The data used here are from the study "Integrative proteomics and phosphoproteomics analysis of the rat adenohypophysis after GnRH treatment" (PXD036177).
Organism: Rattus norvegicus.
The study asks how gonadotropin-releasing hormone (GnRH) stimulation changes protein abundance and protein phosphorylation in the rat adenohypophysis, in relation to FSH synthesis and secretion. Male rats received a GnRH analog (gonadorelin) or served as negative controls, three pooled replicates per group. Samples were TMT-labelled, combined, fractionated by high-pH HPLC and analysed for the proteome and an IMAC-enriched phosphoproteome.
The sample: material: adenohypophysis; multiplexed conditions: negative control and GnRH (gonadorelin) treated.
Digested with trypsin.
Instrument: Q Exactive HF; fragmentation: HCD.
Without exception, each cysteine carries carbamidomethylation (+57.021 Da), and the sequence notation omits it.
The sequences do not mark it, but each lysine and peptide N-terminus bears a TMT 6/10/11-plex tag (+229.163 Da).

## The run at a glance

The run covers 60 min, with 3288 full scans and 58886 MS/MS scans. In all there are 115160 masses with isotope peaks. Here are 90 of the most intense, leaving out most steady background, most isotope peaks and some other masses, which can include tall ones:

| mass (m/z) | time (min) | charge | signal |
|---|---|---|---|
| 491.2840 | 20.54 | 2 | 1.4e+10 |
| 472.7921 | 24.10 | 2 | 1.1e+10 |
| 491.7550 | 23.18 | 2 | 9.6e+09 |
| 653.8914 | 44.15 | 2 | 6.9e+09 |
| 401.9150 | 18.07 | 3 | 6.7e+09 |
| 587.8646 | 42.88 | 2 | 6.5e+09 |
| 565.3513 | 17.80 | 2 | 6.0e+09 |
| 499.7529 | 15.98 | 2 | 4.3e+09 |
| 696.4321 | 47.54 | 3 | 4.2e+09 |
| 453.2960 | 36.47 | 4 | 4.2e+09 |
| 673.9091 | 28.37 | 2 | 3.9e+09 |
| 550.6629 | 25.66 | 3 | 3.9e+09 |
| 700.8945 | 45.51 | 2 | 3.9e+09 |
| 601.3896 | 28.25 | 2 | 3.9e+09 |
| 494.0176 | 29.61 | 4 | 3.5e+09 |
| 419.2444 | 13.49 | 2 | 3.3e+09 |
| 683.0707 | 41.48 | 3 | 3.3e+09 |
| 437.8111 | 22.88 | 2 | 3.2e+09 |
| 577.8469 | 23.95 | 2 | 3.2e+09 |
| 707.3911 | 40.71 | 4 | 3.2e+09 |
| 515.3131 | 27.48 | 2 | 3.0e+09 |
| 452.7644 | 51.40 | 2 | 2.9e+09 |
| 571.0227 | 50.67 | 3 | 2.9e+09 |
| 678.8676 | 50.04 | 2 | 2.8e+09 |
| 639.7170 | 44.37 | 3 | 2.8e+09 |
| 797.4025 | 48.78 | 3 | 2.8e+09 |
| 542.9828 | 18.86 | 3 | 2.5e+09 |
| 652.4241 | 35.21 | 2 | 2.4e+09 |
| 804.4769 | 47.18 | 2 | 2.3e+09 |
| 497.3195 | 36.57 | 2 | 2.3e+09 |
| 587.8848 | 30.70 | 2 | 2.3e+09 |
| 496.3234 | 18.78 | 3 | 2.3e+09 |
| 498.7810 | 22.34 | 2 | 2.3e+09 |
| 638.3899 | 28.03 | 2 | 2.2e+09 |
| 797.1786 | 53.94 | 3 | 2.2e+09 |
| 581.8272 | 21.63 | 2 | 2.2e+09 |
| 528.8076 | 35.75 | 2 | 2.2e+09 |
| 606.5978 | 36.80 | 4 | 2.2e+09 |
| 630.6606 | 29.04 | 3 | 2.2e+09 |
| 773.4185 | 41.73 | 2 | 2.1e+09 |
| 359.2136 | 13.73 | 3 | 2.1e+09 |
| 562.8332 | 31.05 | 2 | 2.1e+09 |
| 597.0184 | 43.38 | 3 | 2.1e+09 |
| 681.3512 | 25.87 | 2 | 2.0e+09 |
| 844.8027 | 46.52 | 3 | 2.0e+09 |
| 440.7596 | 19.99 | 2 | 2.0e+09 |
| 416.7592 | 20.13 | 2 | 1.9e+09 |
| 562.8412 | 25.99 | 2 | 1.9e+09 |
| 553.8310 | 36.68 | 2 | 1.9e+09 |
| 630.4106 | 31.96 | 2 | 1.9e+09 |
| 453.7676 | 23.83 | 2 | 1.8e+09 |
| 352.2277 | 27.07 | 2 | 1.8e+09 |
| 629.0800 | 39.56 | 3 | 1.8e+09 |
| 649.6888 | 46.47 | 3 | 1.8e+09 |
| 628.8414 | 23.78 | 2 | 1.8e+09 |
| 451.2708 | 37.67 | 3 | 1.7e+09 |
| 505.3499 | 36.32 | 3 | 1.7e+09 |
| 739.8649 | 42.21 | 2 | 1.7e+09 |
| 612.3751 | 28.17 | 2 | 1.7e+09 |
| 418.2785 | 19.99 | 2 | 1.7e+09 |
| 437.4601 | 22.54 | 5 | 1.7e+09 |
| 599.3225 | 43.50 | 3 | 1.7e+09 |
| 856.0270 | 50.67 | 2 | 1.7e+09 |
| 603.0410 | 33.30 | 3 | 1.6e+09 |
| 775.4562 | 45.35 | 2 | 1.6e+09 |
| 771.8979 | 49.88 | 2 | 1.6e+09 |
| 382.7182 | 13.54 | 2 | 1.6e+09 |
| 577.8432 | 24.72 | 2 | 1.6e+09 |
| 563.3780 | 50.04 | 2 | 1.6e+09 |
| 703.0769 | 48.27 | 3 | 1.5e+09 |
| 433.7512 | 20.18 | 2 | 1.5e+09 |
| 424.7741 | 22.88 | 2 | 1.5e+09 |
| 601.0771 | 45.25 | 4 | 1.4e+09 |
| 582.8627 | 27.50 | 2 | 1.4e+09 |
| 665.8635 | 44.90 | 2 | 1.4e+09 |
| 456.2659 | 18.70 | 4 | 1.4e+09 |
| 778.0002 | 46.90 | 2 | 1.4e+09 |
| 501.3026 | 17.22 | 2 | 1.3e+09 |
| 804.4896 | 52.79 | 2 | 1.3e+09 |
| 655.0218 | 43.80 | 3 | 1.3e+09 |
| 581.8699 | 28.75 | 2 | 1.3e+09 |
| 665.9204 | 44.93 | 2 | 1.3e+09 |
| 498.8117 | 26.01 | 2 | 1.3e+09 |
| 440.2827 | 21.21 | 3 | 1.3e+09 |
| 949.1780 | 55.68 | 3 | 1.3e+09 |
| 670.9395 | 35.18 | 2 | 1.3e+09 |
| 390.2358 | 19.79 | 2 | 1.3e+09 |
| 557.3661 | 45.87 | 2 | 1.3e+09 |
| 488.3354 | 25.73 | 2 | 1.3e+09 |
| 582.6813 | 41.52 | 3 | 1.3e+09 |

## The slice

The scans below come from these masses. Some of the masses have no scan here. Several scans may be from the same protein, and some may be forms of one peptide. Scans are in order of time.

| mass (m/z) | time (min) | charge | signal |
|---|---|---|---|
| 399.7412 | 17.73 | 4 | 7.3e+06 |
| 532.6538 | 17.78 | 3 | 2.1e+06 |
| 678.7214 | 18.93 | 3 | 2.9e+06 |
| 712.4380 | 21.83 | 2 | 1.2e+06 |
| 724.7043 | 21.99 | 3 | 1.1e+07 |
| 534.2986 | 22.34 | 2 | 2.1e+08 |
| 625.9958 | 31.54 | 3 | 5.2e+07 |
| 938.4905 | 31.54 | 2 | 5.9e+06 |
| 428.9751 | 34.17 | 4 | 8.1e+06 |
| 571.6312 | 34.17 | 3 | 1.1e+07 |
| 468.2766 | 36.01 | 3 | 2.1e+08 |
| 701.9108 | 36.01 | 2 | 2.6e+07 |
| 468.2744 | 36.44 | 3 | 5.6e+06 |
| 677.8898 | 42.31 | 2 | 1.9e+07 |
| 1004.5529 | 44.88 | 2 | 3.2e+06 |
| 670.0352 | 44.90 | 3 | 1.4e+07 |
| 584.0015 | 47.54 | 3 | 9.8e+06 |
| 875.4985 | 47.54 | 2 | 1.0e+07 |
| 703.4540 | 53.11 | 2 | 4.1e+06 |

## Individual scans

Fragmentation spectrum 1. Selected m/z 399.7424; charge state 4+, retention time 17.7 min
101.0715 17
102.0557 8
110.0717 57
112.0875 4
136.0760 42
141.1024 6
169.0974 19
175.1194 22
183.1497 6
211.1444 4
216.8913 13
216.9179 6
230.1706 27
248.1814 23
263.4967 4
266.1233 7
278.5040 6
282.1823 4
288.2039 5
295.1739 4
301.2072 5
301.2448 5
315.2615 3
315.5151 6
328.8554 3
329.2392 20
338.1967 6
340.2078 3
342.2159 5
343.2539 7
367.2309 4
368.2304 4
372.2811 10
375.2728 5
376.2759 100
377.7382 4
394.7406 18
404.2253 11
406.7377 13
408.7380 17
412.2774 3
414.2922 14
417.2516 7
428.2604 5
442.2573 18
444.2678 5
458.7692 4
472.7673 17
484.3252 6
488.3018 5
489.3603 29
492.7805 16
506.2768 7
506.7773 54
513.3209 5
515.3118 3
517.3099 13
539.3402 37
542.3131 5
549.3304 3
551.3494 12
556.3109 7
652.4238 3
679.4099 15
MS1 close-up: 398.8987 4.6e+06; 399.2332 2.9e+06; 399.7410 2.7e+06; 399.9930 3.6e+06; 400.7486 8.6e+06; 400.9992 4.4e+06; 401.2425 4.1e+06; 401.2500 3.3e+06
Peptide: LAHQHQLYK (confidence 0.99)
From: RING-type E3 ubiquitin transferase (Dzip3, D4A1V8)
Fragment matches:
101.0715: imm Q
110.0717: imm H
136.0760: imm Y
230.1706: intact tag
266.1233: int. HQ
315.2615: a1
315.5151: b6^3
340.2078: b4^2
343.2539: b1
376.2759: y1
408.7380: b5^2
414.2922: b2
472.7673: b6^2
539.3402: y2
551.3494: b3
652.4238: y3
679.4099: b4

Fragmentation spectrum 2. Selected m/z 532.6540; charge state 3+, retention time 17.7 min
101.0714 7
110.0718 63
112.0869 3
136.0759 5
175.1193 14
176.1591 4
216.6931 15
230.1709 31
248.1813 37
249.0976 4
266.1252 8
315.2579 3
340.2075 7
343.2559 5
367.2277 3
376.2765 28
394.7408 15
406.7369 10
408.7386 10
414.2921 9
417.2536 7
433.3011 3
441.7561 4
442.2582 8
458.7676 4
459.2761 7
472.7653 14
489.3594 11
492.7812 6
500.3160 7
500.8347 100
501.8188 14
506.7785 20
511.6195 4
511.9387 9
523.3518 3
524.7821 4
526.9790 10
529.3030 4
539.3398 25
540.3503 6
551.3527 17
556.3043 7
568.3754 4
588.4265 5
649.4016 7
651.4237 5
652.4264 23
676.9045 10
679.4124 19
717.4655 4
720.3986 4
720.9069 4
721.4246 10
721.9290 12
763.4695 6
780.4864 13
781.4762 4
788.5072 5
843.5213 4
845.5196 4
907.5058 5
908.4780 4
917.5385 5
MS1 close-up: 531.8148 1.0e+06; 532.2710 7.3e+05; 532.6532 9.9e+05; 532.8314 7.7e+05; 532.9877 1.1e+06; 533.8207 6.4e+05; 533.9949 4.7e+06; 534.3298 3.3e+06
The same neutral mass as scan 1, at another charge and at about the same time. The peaks in common include that scan's b3, b4, b4^2, b5^2, b6^2, y1, y2 and y3.
Peptide: LAHQHQLYK (confidence 0.99)
From: RING-type E3 ubiquitin transferase (Dzip3, D4A1V8)
Fragment matches:
101.0714: imm Q
110.0718: imm H
136.0759: imm Y
230.1709: intact tag
315.2579: a1
340.2075: b4^2
343.2559: b1
376.2765: y1
408.7386: b5^2
414.2921: b2
459.2761: y5^2
472.7653: b6^2
523.3518: a3
526.9790: prec-17^3
529.3030: b7^2
539.3398: y2
551.3527: b3
652.4264: y3
679.4124: b4
763.4695: y4-17
780.4864: y4
917.5385: y5

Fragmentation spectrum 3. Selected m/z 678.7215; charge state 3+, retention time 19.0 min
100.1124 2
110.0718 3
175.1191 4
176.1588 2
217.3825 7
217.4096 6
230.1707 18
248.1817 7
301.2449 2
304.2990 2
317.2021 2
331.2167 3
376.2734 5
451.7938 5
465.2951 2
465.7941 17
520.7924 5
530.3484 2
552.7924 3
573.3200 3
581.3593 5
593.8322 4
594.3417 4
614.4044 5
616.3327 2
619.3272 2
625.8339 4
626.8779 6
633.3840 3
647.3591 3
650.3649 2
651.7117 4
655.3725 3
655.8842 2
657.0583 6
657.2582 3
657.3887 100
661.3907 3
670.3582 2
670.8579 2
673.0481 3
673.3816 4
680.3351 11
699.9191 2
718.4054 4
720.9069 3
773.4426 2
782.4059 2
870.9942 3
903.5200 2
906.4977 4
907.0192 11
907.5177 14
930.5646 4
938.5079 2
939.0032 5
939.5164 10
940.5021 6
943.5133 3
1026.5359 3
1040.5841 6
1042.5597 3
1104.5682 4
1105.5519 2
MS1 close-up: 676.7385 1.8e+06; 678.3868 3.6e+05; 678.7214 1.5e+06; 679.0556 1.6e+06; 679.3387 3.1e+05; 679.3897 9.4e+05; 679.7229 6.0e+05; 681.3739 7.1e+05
Peptide: SQQKPPQGMAM[Oxidation]K (confidence 0.95)
From: Phosphoacetylglucosamine mutase (Pgm3, A6I1U8)
Fragment matches:
230.1707: intact tag
317.2021: b1
376.2734: y1
465.7941: b4^2
520.7924: y8-64^2
530.3484: y3-64
552.7924: y8^2
573.3200: b3
594.3417: y3
626.8779: b7^2
655.3725: b8^2
657.3887: prec-64^3
661.3907: y4-64
673.0481: prec-17^3
673.3816: prec-17^3 isotope
718.4054: y5-64
720.9069: b9^2
782.4059: y5
930.5646: b4
1104.5682: y8

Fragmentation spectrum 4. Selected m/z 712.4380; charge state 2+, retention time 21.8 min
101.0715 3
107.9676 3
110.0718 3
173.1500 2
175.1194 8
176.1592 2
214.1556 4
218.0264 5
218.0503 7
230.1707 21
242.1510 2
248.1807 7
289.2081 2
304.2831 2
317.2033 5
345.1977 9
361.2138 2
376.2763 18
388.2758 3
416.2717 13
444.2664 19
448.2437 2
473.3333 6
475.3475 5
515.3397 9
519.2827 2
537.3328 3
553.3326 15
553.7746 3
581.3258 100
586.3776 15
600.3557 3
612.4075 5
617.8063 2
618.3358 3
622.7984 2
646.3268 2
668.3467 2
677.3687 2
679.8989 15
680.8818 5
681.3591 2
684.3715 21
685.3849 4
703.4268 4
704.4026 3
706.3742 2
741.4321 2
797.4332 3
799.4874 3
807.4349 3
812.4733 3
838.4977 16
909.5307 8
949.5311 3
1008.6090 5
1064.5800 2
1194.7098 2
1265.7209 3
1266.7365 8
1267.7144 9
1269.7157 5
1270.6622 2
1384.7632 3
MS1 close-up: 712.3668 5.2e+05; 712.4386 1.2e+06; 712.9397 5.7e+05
Peptide: SVVAPEHVK (confidence 0.99)
From: Transcription elongation factor SPT5 (Supt5h, A0A8I5ZR84)
Fragment matches:
110.0718: imm H
230.1707: intact tag
289.2081: a1
317.2033: b1
376.2763: y1
388.2758: a2
416.2717: b2
475.3475: y2
515.3397: b3
586.3776: b4
612.4075: y3
703.4268: prec-18^2
812.4733: b6
838.4977: y5
909.5307: y6
949.5311: b7
1008.6090: y7

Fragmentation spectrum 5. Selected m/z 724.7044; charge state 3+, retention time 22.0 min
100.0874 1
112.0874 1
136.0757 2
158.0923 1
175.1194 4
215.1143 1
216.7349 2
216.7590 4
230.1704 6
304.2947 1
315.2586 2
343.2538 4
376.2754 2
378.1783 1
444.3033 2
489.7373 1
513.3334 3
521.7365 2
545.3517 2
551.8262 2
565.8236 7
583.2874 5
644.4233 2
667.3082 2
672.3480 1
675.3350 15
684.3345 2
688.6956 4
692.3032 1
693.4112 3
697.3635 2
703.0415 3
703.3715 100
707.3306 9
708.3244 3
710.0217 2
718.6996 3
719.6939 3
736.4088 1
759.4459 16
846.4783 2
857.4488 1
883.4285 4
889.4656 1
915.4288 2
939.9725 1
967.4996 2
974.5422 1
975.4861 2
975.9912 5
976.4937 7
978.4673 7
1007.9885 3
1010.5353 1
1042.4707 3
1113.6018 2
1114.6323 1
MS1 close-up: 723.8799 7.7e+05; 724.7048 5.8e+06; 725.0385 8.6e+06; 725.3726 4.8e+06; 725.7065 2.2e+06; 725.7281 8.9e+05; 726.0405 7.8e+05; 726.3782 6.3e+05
Peptide: LTTVDSQRPGGM[Oxidation]TSTYGR (confidence 0.98)
From: Transcription elongation factor SPT5 (Supt5h, A0A8I5ZR84)
Fragment matches:
112.0874: imm R-17
136.0757: imm Y
158.0923: y1-17
175.1194: y1
215.1143: y2-17
230.1704: intact tag
315.2586: a1
343.2538: b1
378.1783: y3-17
444.3033: b2
489.7373: y10-64^2
521.7365: y10^2
545.3517: b3
565.8236: b8^2
583.2874: y5
644.4233: b4
667.3082: y6-17
675.3350: y13-64^2
684.3345: y6
703.3715: prec-64^3
707.3306: y13^2
718.6996: prec-18^3
759.4459: b5
846.4783: b6
883.4285: y17-64^2
915.4288: y17^2
974.5422: b7
978.4673: y10-64
1042.4707: y10
1113.6018: b8-17

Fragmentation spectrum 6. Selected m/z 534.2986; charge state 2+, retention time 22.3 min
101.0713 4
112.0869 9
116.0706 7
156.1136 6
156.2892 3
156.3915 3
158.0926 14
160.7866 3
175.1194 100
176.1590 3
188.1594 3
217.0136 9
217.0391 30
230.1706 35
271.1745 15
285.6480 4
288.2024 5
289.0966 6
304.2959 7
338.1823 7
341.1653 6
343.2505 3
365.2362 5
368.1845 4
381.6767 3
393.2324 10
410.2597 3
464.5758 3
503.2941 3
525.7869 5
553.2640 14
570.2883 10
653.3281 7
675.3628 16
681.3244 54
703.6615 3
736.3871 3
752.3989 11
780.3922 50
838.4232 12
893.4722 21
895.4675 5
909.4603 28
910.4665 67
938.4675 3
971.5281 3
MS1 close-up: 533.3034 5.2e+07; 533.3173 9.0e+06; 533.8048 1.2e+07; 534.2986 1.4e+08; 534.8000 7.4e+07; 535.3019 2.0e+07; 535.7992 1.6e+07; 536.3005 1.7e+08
Peptide: not identified

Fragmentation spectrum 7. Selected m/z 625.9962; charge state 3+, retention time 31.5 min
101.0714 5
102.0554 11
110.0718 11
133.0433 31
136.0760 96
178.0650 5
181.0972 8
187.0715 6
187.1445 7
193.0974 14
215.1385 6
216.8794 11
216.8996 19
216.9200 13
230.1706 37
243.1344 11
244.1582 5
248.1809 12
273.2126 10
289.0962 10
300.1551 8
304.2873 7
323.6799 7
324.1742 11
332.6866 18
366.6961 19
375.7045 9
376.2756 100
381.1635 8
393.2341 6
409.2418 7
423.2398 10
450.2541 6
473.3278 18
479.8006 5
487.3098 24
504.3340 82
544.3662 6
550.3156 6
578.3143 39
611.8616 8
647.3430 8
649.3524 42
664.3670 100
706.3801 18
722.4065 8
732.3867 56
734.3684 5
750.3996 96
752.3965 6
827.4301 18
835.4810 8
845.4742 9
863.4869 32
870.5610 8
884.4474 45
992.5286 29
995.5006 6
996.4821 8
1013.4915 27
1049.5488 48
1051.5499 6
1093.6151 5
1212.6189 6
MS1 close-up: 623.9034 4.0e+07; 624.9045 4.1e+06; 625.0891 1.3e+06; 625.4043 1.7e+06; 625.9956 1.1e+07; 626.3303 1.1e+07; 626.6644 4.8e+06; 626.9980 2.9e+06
Peptide: YGQATIEGYCQK (confidence 0.99)
From: Phosphoacetylglucosamine mutase (Pgm3, A6I1U8)
Fragment matches:
101.0714: imm Q
102.0554: imm E
133.0433: imm C(cam)
136.0760: imm Y
187.0715: int. EG
187.1445: int. TI-28
215.1385: int. TI
230.1706: intact tag
243.1344: int. IE
244.1582: y2-17^2
289.0962: int. CQ
300.1551: int. IEG
324.1742: y3-17^2
332.6866: y3^2
376.2756: y1
393.2341: b1
450.2541: b2
487.3098: y2-17
504.3340: y2
550.3156: a3
578.3143: b3
647.3430: y3-17
649.3524: b4
664.3670: y3
722.4065: a5
732.3867: b5-18
750.3996: b5
827.4301: y4
845.4742: b6-18
863.4869: b6
884.4474: y5
992.5286: b7
1013.4915: y6
1049.5488: b8
1212.6189: b9

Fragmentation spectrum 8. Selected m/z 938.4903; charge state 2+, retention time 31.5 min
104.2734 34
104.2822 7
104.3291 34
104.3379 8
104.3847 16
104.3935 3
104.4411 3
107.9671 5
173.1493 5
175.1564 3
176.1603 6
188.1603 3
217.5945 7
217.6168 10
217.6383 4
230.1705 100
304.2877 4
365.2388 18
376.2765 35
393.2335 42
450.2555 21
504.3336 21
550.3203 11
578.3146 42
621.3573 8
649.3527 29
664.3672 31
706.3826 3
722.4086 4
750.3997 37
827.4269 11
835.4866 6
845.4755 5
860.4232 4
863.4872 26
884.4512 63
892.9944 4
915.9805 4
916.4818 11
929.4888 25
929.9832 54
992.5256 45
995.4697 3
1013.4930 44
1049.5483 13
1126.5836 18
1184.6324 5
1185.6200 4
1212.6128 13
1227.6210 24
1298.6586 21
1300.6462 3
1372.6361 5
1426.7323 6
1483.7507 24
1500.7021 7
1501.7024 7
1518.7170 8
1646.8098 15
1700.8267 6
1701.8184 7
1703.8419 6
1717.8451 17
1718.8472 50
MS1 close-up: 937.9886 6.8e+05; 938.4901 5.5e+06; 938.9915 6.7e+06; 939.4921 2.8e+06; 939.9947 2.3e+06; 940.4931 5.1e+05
Same neutral mass as scan 7, in a different charge state and at about the same time. Shared peaks include that scan's b8, b9, y1, y2, y3, y4, y5 and y6.
Peptide: YGQATIEGYCQK (confidence 0.99)
From: Phosphoacetylglucosamine mutase (Pgm3, A6I1U8)
Fragment matches:
230.1705: intact tag
365.2388: a1
376.2765: y1
393.2335: b1
450.2555: b2
504.3336: y2
550.3203: a3
578.3146: b3
621.3573: a4
649.3527: b4
664.3672: y3
722.4086: a5
750.3997: b5
827.4269: y4
835.4866: a6
845.4755: b6-18
863.4872: b6
884.4512: y5
929.4888: prec-18^2
929.9832: prec-17^2
992.5256: b7
1013.4930: y6
1049.5483: b8
1126.5836: y7
1212.6128: b9
1227.6210: y8
1298.6586: y9
1372.6361: b10
1426.7323: y10
1483.7507: y11
1500.7021: b11
1501.7024: b11 isotope

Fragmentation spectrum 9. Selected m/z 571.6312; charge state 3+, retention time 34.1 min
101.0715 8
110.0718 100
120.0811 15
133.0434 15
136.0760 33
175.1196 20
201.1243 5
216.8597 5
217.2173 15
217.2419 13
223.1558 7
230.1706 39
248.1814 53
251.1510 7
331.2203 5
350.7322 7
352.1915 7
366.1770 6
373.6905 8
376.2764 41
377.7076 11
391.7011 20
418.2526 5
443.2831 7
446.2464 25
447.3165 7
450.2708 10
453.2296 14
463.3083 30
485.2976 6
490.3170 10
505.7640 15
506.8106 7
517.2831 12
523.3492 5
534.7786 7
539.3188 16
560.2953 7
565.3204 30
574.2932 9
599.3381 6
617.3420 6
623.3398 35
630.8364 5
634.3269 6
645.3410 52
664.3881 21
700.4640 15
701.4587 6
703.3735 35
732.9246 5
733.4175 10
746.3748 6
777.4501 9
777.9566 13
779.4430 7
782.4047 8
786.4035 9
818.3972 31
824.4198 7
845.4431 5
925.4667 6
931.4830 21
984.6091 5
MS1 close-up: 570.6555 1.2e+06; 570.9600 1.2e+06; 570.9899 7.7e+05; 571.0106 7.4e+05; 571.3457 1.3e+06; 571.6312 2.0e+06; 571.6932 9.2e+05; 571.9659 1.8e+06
Peptide: TN[Deamidated]AQHLDHIMFR (confidence 0.99)
From: Phosphoacetylglucosamine mutase (Pgm3, A6I1U8)
Fragment matches:
101.0715: imm Q
110.0718: imm H
120.0811: imm F
175.1196: y1
223.1558: int. HL-28
230.1706: intact tag
251.1510: int. HL
331.2203: b1
352.1915: y5^2
366.1770: int. HLD
391.7011: b5^2
418.2526: a2
446.2464: b2
453.2296: y3
505.7640: b7^2
517.2831: b3
534.7786: y8^2
574.2932: b8^2
630.8364: b9^2
634.3269: y10^2
645.3410: b4
703.3735: y5
782.4047: b5
818.3972: y6
931.4830: y7

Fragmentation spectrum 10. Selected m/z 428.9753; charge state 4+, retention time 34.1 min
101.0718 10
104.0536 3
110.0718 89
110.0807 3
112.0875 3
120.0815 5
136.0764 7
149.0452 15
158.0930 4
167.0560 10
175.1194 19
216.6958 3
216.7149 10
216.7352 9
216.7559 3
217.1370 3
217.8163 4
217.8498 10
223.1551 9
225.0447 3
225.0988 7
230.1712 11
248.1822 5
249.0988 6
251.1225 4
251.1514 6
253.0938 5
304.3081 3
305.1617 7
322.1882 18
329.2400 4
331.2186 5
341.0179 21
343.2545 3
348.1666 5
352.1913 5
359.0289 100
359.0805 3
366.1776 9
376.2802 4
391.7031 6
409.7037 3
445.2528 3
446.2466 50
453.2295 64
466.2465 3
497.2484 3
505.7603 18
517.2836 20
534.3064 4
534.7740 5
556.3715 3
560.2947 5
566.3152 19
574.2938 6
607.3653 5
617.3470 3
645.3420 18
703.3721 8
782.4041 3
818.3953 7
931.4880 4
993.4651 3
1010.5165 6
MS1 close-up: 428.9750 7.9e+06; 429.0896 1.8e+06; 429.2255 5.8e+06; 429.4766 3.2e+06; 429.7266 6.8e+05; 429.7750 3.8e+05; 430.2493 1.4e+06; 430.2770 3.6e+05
Same neutral mass as scan 9, at another charge and at about the same time. The peaks in common include scan 9's b8^2, y1, y3, y5, y5^2, y6, y7 and y8^2.
Peptide: TN[Deamidated]AQHLDHIMFR (confidence 0.99)
From: Phosphoacetylglucosamine mutase (Pgm3, A6I1U8)
Fragment matches:
101.0718: imm Q
104.0536: imm M
110.0718: imm H
112.0875: imm R-17
120.0815: imm F
158.0930: y1-17
175.1194: y1
223.1551: int. HL-28
225.0988: int. DH-28
230.1712: intact tag
251.1514: int. HL
253.0938: int. DH
305.1617: y2-17
322.1882: y2
331.2186: b1
352.1913: y5^2
366.1776: int. HLD
391.7031: b5^2
409.7037: y6^2
446.2466: b2
453.2295: y3
466.2465: y7^2
497.2484: b7-17^2
505.7603: b7^2
517.2836: b3
534.7740: y8^2
566.3152: y4
574.2938: b8^2
617.3470: a4
645.3420: b4
703.3721: y5
782.4041: b5
818.3953: y6
931.4880: y7
1010.5165: b7

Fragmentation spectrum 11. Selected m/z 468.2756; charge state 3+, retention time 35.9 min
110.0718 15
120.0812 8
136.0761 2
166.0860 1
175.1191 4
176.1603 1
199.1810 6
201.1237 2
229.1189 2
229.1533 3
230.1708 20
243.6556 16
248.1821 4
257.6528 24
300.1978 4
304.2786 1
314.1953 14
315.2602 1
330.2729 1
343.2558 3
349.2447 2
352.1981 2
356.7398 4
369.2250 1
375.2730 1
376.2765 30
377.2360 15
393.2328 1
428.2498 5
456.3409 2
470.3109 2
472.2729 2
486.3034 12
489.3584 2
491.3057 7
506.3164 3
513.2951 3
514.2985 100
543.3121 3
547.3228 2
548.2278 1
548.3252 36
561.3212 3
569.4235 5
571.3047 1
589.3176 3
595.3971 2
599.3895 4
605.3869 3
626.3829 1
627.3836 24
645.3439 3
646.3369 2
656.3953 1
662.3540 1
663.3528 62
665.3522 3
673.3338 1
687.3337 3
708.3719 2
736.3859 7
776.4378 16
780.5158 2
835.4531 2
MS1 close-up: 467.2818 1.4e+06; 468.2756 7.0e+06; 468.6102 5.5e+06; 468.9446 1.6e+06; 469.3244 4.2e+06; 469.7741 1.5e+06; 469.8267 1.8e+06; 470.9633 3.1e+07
Peptide: FHLIDGDK (confidence 0.99)
From: Phosphoacetylglucosamine mutase (Pgm3, A6I1U8)
Fragment matches:
110.0718: imm H
120.0812: imm F
201.1237: int. ID-28
229.1189: int. ID
230.1708: intact tag
257.6528: b2^2
314.1953: b3^2
349.2447: a1
376.2765: y1
377.2360: b1
428.2498: b5^2
486.3034: a2
491.3057: y2
514.2985: b2
548.3252: y3
599.3895: a3
627.3836: b3
645.3439: y4-18
663.3528: y4
776.4378: y5

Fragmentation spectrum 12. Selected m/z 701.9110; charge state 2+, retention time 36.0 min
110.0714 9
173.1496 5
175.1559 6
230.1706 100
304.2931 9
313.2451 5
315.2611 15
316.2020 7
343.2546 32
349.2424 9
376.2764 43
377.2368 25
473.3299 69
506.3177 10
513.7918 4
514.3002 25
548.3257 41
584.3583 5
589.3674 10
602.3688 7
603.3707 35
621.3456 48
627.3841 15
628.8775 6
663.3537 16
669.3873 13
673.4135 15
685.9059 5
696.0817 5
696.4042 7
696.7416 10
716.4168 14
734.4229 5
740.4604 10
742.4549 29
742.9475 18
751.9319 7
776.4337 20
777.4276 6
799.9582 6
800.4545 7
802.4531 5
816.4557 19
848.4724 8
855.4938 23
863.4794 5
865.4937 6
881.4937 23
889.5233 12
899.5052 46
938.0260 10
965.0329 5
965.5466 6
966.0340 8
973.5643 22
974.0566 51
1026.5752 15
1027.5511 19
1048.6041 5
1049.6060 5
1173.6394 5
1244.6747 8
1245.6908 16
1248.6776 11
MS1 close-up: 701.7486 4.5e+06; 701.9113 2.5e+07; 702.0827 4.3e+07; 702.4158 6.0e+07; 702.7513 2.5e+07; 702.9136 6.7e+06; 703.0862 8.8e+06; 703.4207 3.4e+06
Same neutral mass as scan 11, in a different charge state and at about the same time. The peaks in common include that scan's b1, b2, b3, y1, y3, y4 and y5.
Peptide: FHLIDGDK (confidence 0.99)
From: Phosphoacetylglucosamine mutase (Pgm3, A6I1U8)
Fragment matches:
110.0714: imm H
230.1706: intact tag
349.2424: a1
376.2764: y1
377.2368: b1
513.7918: y7^2
514.3002: b2
548.3257: y3
627.3841: b3
663.3537: y4
740.4604: b4
776.4337: y5
855.4938: b5
889.5233: y6
1026.5752: y7
1027.5511: b7
Likely also present: IYDLNKPEAEPK, 3+, precursor 702.08. Ions: y2 473.3299, b2 506.3177, y3 602.3688, b3 621.3456, y4 673.4135, y5 802.4531, b5 848.4724, y6 899.5052

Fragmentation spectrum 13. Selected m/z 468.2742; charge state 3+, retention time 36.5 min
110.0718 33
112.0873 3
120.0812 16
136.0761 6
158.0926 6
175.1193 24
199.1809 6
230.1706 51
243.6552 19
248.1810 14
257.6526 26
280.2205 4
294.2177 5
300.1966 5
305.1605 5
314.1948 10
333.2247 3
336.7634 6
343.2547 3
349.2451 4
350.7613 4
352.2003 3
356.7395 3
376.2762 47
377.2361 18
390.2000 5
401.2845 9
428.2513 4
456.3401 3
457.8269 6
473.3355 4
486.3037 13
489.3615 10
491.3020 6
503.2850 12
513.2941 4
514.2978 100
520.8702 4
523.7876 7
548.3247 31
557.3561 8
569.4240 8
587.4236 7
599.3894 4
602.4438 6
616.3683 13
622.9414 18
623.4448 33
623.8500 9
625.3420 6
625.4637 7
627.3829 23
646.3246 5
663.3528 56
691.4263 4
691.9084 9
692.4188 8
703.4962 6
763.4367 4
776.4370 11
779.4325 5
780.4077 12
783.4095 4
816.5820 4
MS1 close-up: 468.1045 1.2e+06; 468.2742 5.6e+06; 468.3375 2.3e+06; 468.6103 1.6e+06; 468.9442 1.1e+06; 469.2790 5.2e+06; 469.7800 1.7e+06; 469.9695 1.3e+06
Same precursor as scan 11. Recurring here: that scan's b3, b3^2, b5^2, y1, y2, y3, y4 and y5.
Peptide: FHLIDGDK (confidence 0.99)
From: Phosphoacetylglucosamine mutase (Pgm3, A6I1U8)
Fragment matches:
110.0718: imm H
120.0812: imm F
230.1706: intact tag
257.6526: b2^2
314.1948: b3^2
349.2451: a1
376.2762: y1
377.2361: b1
428.2513: b5^2
486.3037: a2
491.3020: y2
514.2978: b2
548.3247: y3
599.3894: a3
627.3829: b3
646.3246: y4-17
663.3528: y4
776.4370: y5

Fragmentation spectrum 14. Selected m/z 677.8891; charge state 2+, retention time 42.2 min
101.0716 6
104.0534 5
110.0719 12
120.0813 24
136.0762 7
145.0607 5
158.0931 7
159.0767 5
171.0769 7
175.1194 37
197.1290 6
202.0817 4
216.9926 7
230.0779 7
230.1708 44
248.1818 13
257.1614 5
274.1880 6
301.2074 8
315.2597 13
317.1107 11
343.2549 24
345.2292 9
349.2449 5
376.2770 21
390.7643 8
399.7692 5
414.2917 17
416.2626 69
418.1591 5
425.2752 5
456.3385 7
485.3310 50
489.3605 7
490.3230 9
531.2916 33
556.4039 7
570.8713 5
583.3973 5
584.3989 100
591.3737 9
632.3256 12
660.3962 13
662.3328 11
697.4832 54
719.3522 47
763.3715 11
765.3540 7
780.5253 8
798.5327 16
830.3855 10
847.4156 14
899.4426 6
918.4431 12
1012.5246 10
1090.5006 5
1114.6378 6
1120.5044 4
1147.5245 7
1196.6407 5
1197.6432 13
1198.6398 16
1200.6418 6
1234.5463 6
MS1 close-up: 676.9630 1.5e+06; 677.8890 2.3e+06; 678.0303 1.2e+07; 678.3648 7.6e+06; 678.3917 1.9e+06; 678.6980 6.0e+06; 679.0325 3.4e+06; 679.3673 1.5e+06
Peptide: ILQYGTAGFR (confidence 0.45)
From: Phosphoacetylglucosamine mutase (Pgm3, A6I1U8), if the peptide is right
Fragment matches:
101.0716: imm Q
120.0813: imm F
136.0762: imm Y
158.0931: y1-17
175.1194: y1
230.1708: intact tag
315.2597: a1
343.2549: b1
456.3385: b2
556.4039: a3
584.3989: b3
899.4426: y8
1012.5246: y9

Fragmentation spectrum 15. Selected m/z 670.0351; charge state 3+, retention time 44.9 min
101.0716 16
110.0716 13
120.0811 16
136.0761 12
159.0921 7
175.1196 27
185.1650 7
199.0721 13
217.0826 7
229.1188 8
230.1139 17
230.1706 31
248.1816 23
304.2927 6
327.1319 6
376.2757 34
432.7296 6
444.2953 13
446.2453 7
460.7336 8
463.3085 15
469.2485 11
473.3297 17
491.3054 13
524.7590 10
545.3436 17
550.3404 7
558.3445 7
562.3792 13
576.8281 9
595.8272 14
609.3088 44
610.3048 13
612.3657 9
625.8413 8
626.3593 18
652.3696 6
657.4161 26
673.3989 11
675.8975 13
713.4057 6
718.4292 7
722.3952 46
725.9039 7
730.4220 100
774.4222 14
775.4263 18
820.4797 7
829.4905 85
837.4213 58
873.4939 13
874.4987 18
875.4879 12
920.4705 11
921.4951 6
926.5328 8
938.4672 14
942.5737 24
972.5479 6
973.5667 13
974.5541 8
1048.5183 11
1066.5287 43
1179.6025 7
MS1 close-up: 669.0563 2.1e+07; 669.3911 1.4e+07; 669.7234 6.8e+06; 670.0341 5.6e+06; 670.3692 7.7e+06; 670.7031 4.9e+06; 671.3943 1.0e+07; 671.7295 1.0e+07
Peptide: DTYLDTQIVGQTGVIR (confidence 0.99)
From: Transcription elongation factor SPT5 (Supt5h, A0A8I5ZR84)
Fragment matches:
101.0716: imm Q
136.0761: imm Y
175.1196: y1
199.0721: int. DT-18
217.0826: int. DT
229.1188: int. LD
230.1139: int. TQ
230.1706: intact tag
444.2953: y4
446.2453: b2
545.3436: y5
609.3088: b3
673.3989: y6
722.3952: b4
730.4220: y7
829.4905: y8
837.4213: b5
938.4672: b6
942.5737: y9
1048.5183: b7-18
1066.5287: b7
1179.6025: b8

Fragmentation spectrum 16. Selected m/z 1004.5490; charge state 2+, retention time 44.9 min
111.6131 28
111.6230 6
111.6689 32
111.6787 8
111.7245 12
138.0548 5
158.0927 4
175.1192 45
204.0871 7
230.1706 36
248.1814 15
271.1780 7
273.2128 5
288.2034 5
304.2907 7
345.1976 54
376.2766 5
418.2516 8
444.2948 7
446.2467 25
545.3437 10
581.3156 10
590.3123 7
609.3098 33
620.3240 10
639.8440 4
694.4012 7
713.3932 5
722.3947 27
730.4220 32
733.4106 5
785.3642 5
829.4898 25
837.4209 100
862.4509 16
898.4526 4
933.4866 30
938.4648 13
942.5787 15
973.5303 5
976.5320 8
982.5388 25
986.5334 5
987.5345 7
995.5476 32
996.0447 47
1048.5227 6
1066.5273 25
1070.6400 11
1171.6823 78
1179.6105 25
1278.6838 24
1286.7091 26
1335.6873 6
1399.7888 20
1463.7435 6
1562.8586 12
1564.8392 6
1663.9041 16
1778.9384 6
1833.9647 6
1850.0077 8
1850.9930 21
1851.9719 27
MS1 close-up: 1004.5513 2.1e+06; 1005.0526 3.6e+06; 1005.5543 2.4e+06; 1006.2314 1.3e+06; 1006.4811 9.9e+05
The same neutral mass as scan 15, at another charge and at about the same time. Recurring here: scan 15's b7, b8, y1, y4, y5, y7, y8 and y9.
Peptide: DTYLDTQIVGQTGVIR (confidence 0.99)
From: Transcription elongation factor SPT5 (Supt5h, A0A8I5ZR84)
Fragment matches:
158.0927: y1-17
175.1192: y1
230.1706: intact tag
271.1780: y2-17
288.2034: y2
345.1976: b1
418.2516: a2
444.2948: y4
446.2467: b2
545.3437: y5
581.3156: a3
609.3098: b3
694.4012: a4
713.3932: y7-17
722.3947: b4
730.4220: y7
829.4898: y8
837.4209: b5
938.4648: b6
942.5787: y9
995.5476: prec-18^2
996.0447: prec-17^2
1048.5227: b7-18
1066.5273: b7
1070.6400: y10
1171.6823: y11
1179.6105: b8
1278.6838: b9
1286.7091: y12
1399.7888: y13
1562.8586: y14
1663.9041: y15

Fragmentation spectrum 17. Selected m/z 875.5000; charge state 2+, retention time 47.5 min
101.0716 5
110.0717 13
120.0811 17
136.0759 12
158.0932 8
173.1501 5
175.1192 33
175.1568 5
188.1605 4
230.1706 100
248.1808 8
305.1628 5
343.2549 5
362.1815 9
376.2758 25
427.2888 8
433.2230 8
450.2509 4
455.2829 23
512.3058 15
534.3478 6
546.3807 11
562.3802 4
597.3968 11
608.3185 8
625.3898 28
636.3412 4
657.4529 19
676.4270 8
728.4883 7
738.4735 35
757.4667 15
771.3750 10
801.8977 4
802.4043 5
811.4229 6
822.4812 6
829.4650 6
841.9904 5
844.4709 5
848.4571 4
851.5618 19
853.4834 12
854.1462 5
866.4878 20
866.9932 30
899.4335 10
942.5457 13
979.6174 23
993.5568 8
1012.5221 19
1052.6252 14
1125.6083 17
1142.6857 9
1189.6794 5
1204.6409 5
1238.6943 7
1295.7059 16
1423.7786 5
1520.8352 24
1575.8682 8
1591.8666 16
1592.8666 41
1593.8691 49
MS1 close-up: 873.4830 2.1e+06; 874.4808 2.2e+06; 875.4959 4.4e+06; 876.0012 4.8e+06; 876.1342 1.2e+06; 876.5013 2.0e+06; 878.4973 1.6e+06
Peptide: PQGLILQYGTAGFR (confidence 0.99)
From: Phosphoacetylglucosamine mutase (Pgm3, A6I1U8)
Fragment matches:
101.0716: imm Q
120.0811: imm F
136.0759: imm Y
158.0932: y1-17
175.1192: y1
230.1706: intact tag
305.1628: y2-17
362.1815: y3-17
427.2888: a2
433.2230: y4-17
450.2509: y4
455.2829: b2
512.3058: b3
597.3968: a4
608.3185: y6
625.3898: b4
738.4735: b5
771.3750: y7
851.5618: b6
866.4878: prec-18^2
866.9932: prec-17^2
899.4335: y8
979.6174: b7
1012.5221: y9
1125.6083: y10
1142.6857: b8
1238.6943: y11
1295.7059: y12
1423.7786: y13
1575.8682: b13

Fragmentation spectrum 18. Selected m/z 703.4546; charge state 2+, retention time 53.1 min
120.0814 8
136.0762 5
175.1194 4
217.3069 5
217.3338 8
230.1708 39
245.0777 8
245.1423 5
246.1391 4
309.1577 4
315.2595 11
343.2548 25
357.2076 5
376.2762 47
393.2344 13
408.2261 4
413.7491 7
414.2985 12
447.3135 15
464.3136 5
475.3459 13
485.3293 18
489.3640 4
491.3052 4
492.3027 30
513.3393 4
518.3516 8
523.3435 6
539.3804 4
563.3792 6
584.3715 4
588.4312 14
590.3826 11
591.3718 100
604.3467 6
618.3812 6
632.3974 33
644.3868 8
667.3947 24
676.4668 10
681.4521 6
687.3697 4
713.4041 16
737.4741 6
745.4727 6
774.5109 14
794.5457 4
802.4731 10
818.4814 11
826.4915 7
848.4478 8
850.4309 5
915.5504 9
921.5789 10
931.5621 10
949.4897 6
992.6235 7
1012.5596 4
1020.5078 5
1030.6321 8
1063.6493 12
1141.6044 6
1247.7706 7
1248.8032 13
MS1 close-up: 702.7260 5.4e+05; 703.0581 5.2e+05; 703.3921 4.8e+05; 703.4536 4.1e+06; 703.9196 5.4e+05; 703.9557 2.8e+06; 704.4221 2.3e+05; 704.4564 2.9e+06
Peptide: LAAFWLVK (confidence 0.99)
From: Regulator of microtubule dynamics protein 1 (Rmdn1, Q4G069)
Fragment matches:
120.0814: imm F
230.1708: intact tag
315.2595: a1
343.2548: b1
376.2762: y1
414.2985: b2
475.3459: y2
485.3293: b3
588.4312: y3
632.3974: b4
774.5109: y4
818.4814: b5
921.5789: y5
931.5621: b6
992.6235: y6
1030.6321: b7
1063.6493: y7

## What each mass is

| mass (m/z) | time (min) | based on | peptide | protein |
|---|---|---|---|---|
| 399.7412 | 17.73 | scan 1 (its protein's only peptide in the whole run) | LAHQHQLYK | Dzip3 (rests on one peptide) |
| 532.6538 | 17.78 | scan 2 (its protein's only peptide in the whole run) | LAHQHQLYK | Dzip3 (rests on one peptide) |
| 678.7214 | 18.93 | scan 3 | SQQKPPQGMAM[Oxidation]K | Pgm3 |
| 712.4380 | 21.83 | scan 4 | SVVAPEHVK | Supt5h |
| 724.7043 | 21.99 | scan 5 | LTTVDSQRPGGM[Oxidation]TSTYGR | Supt5h |
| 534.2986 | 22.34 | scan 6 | unknown | - |
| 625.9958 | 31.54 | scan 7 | YGQATIEGYCQK | Pgm3 |
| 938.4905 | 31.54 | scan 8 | YGQATIEGYCQK | Pgm3 |
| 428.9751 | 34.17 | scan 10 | TN[Deamidated]AQHLDHIMFR | Pgm3 |
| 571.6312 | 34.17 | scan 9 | TN[Deamidated]AQHLDHIMFR | Pgm3 |
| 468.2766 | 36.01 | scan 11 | FHLIDGDK | Pgm3 |
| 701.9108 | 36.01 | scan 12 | FHLIDGDK | Pgm3 |
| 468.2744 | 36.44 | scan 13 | FHLIDGDK | Pgm3 |
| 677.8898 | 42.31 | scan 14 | ILQYGTAGFR (only a guess) | Pgm3, if the peptide is right |
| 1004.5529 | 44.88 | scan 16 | DTYLDTQIVGQTGVIR | Supt5h |
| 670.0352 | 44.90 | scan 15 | DTYLDTQIVGQTGVIR | Supt5h |
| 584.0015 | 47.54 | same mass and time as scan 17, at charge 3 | PQGLILQYGTAGFR | Pgm3 |
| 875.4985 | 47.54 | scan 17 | PQGLILQYGTAGFR | Pgm3 |
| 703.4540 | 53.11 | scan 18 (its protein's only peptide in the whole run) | LAAFWLVK | Rmdn1 (rests on one peptide) |

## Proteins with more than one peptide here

- Scans 3, 7, 8, 9, 10, 11, 12, 13 and 17: 5 peptides of Phosphoacetylglucosamine mutase (Pgm3, A6I1U8). These scans cover residues 16-41, 175-186, 256-267 and 293-300 of its 552 residues. Scan 14 may belong here too.
- Scans 4, 5, 15 and 16: 3 peptides of Transcription elongation factor SPT5 (Supt5h, A0A8I5ZR84). These scans cover residues 213-221, 825-842 and 1065-1080 of its 1163 residues.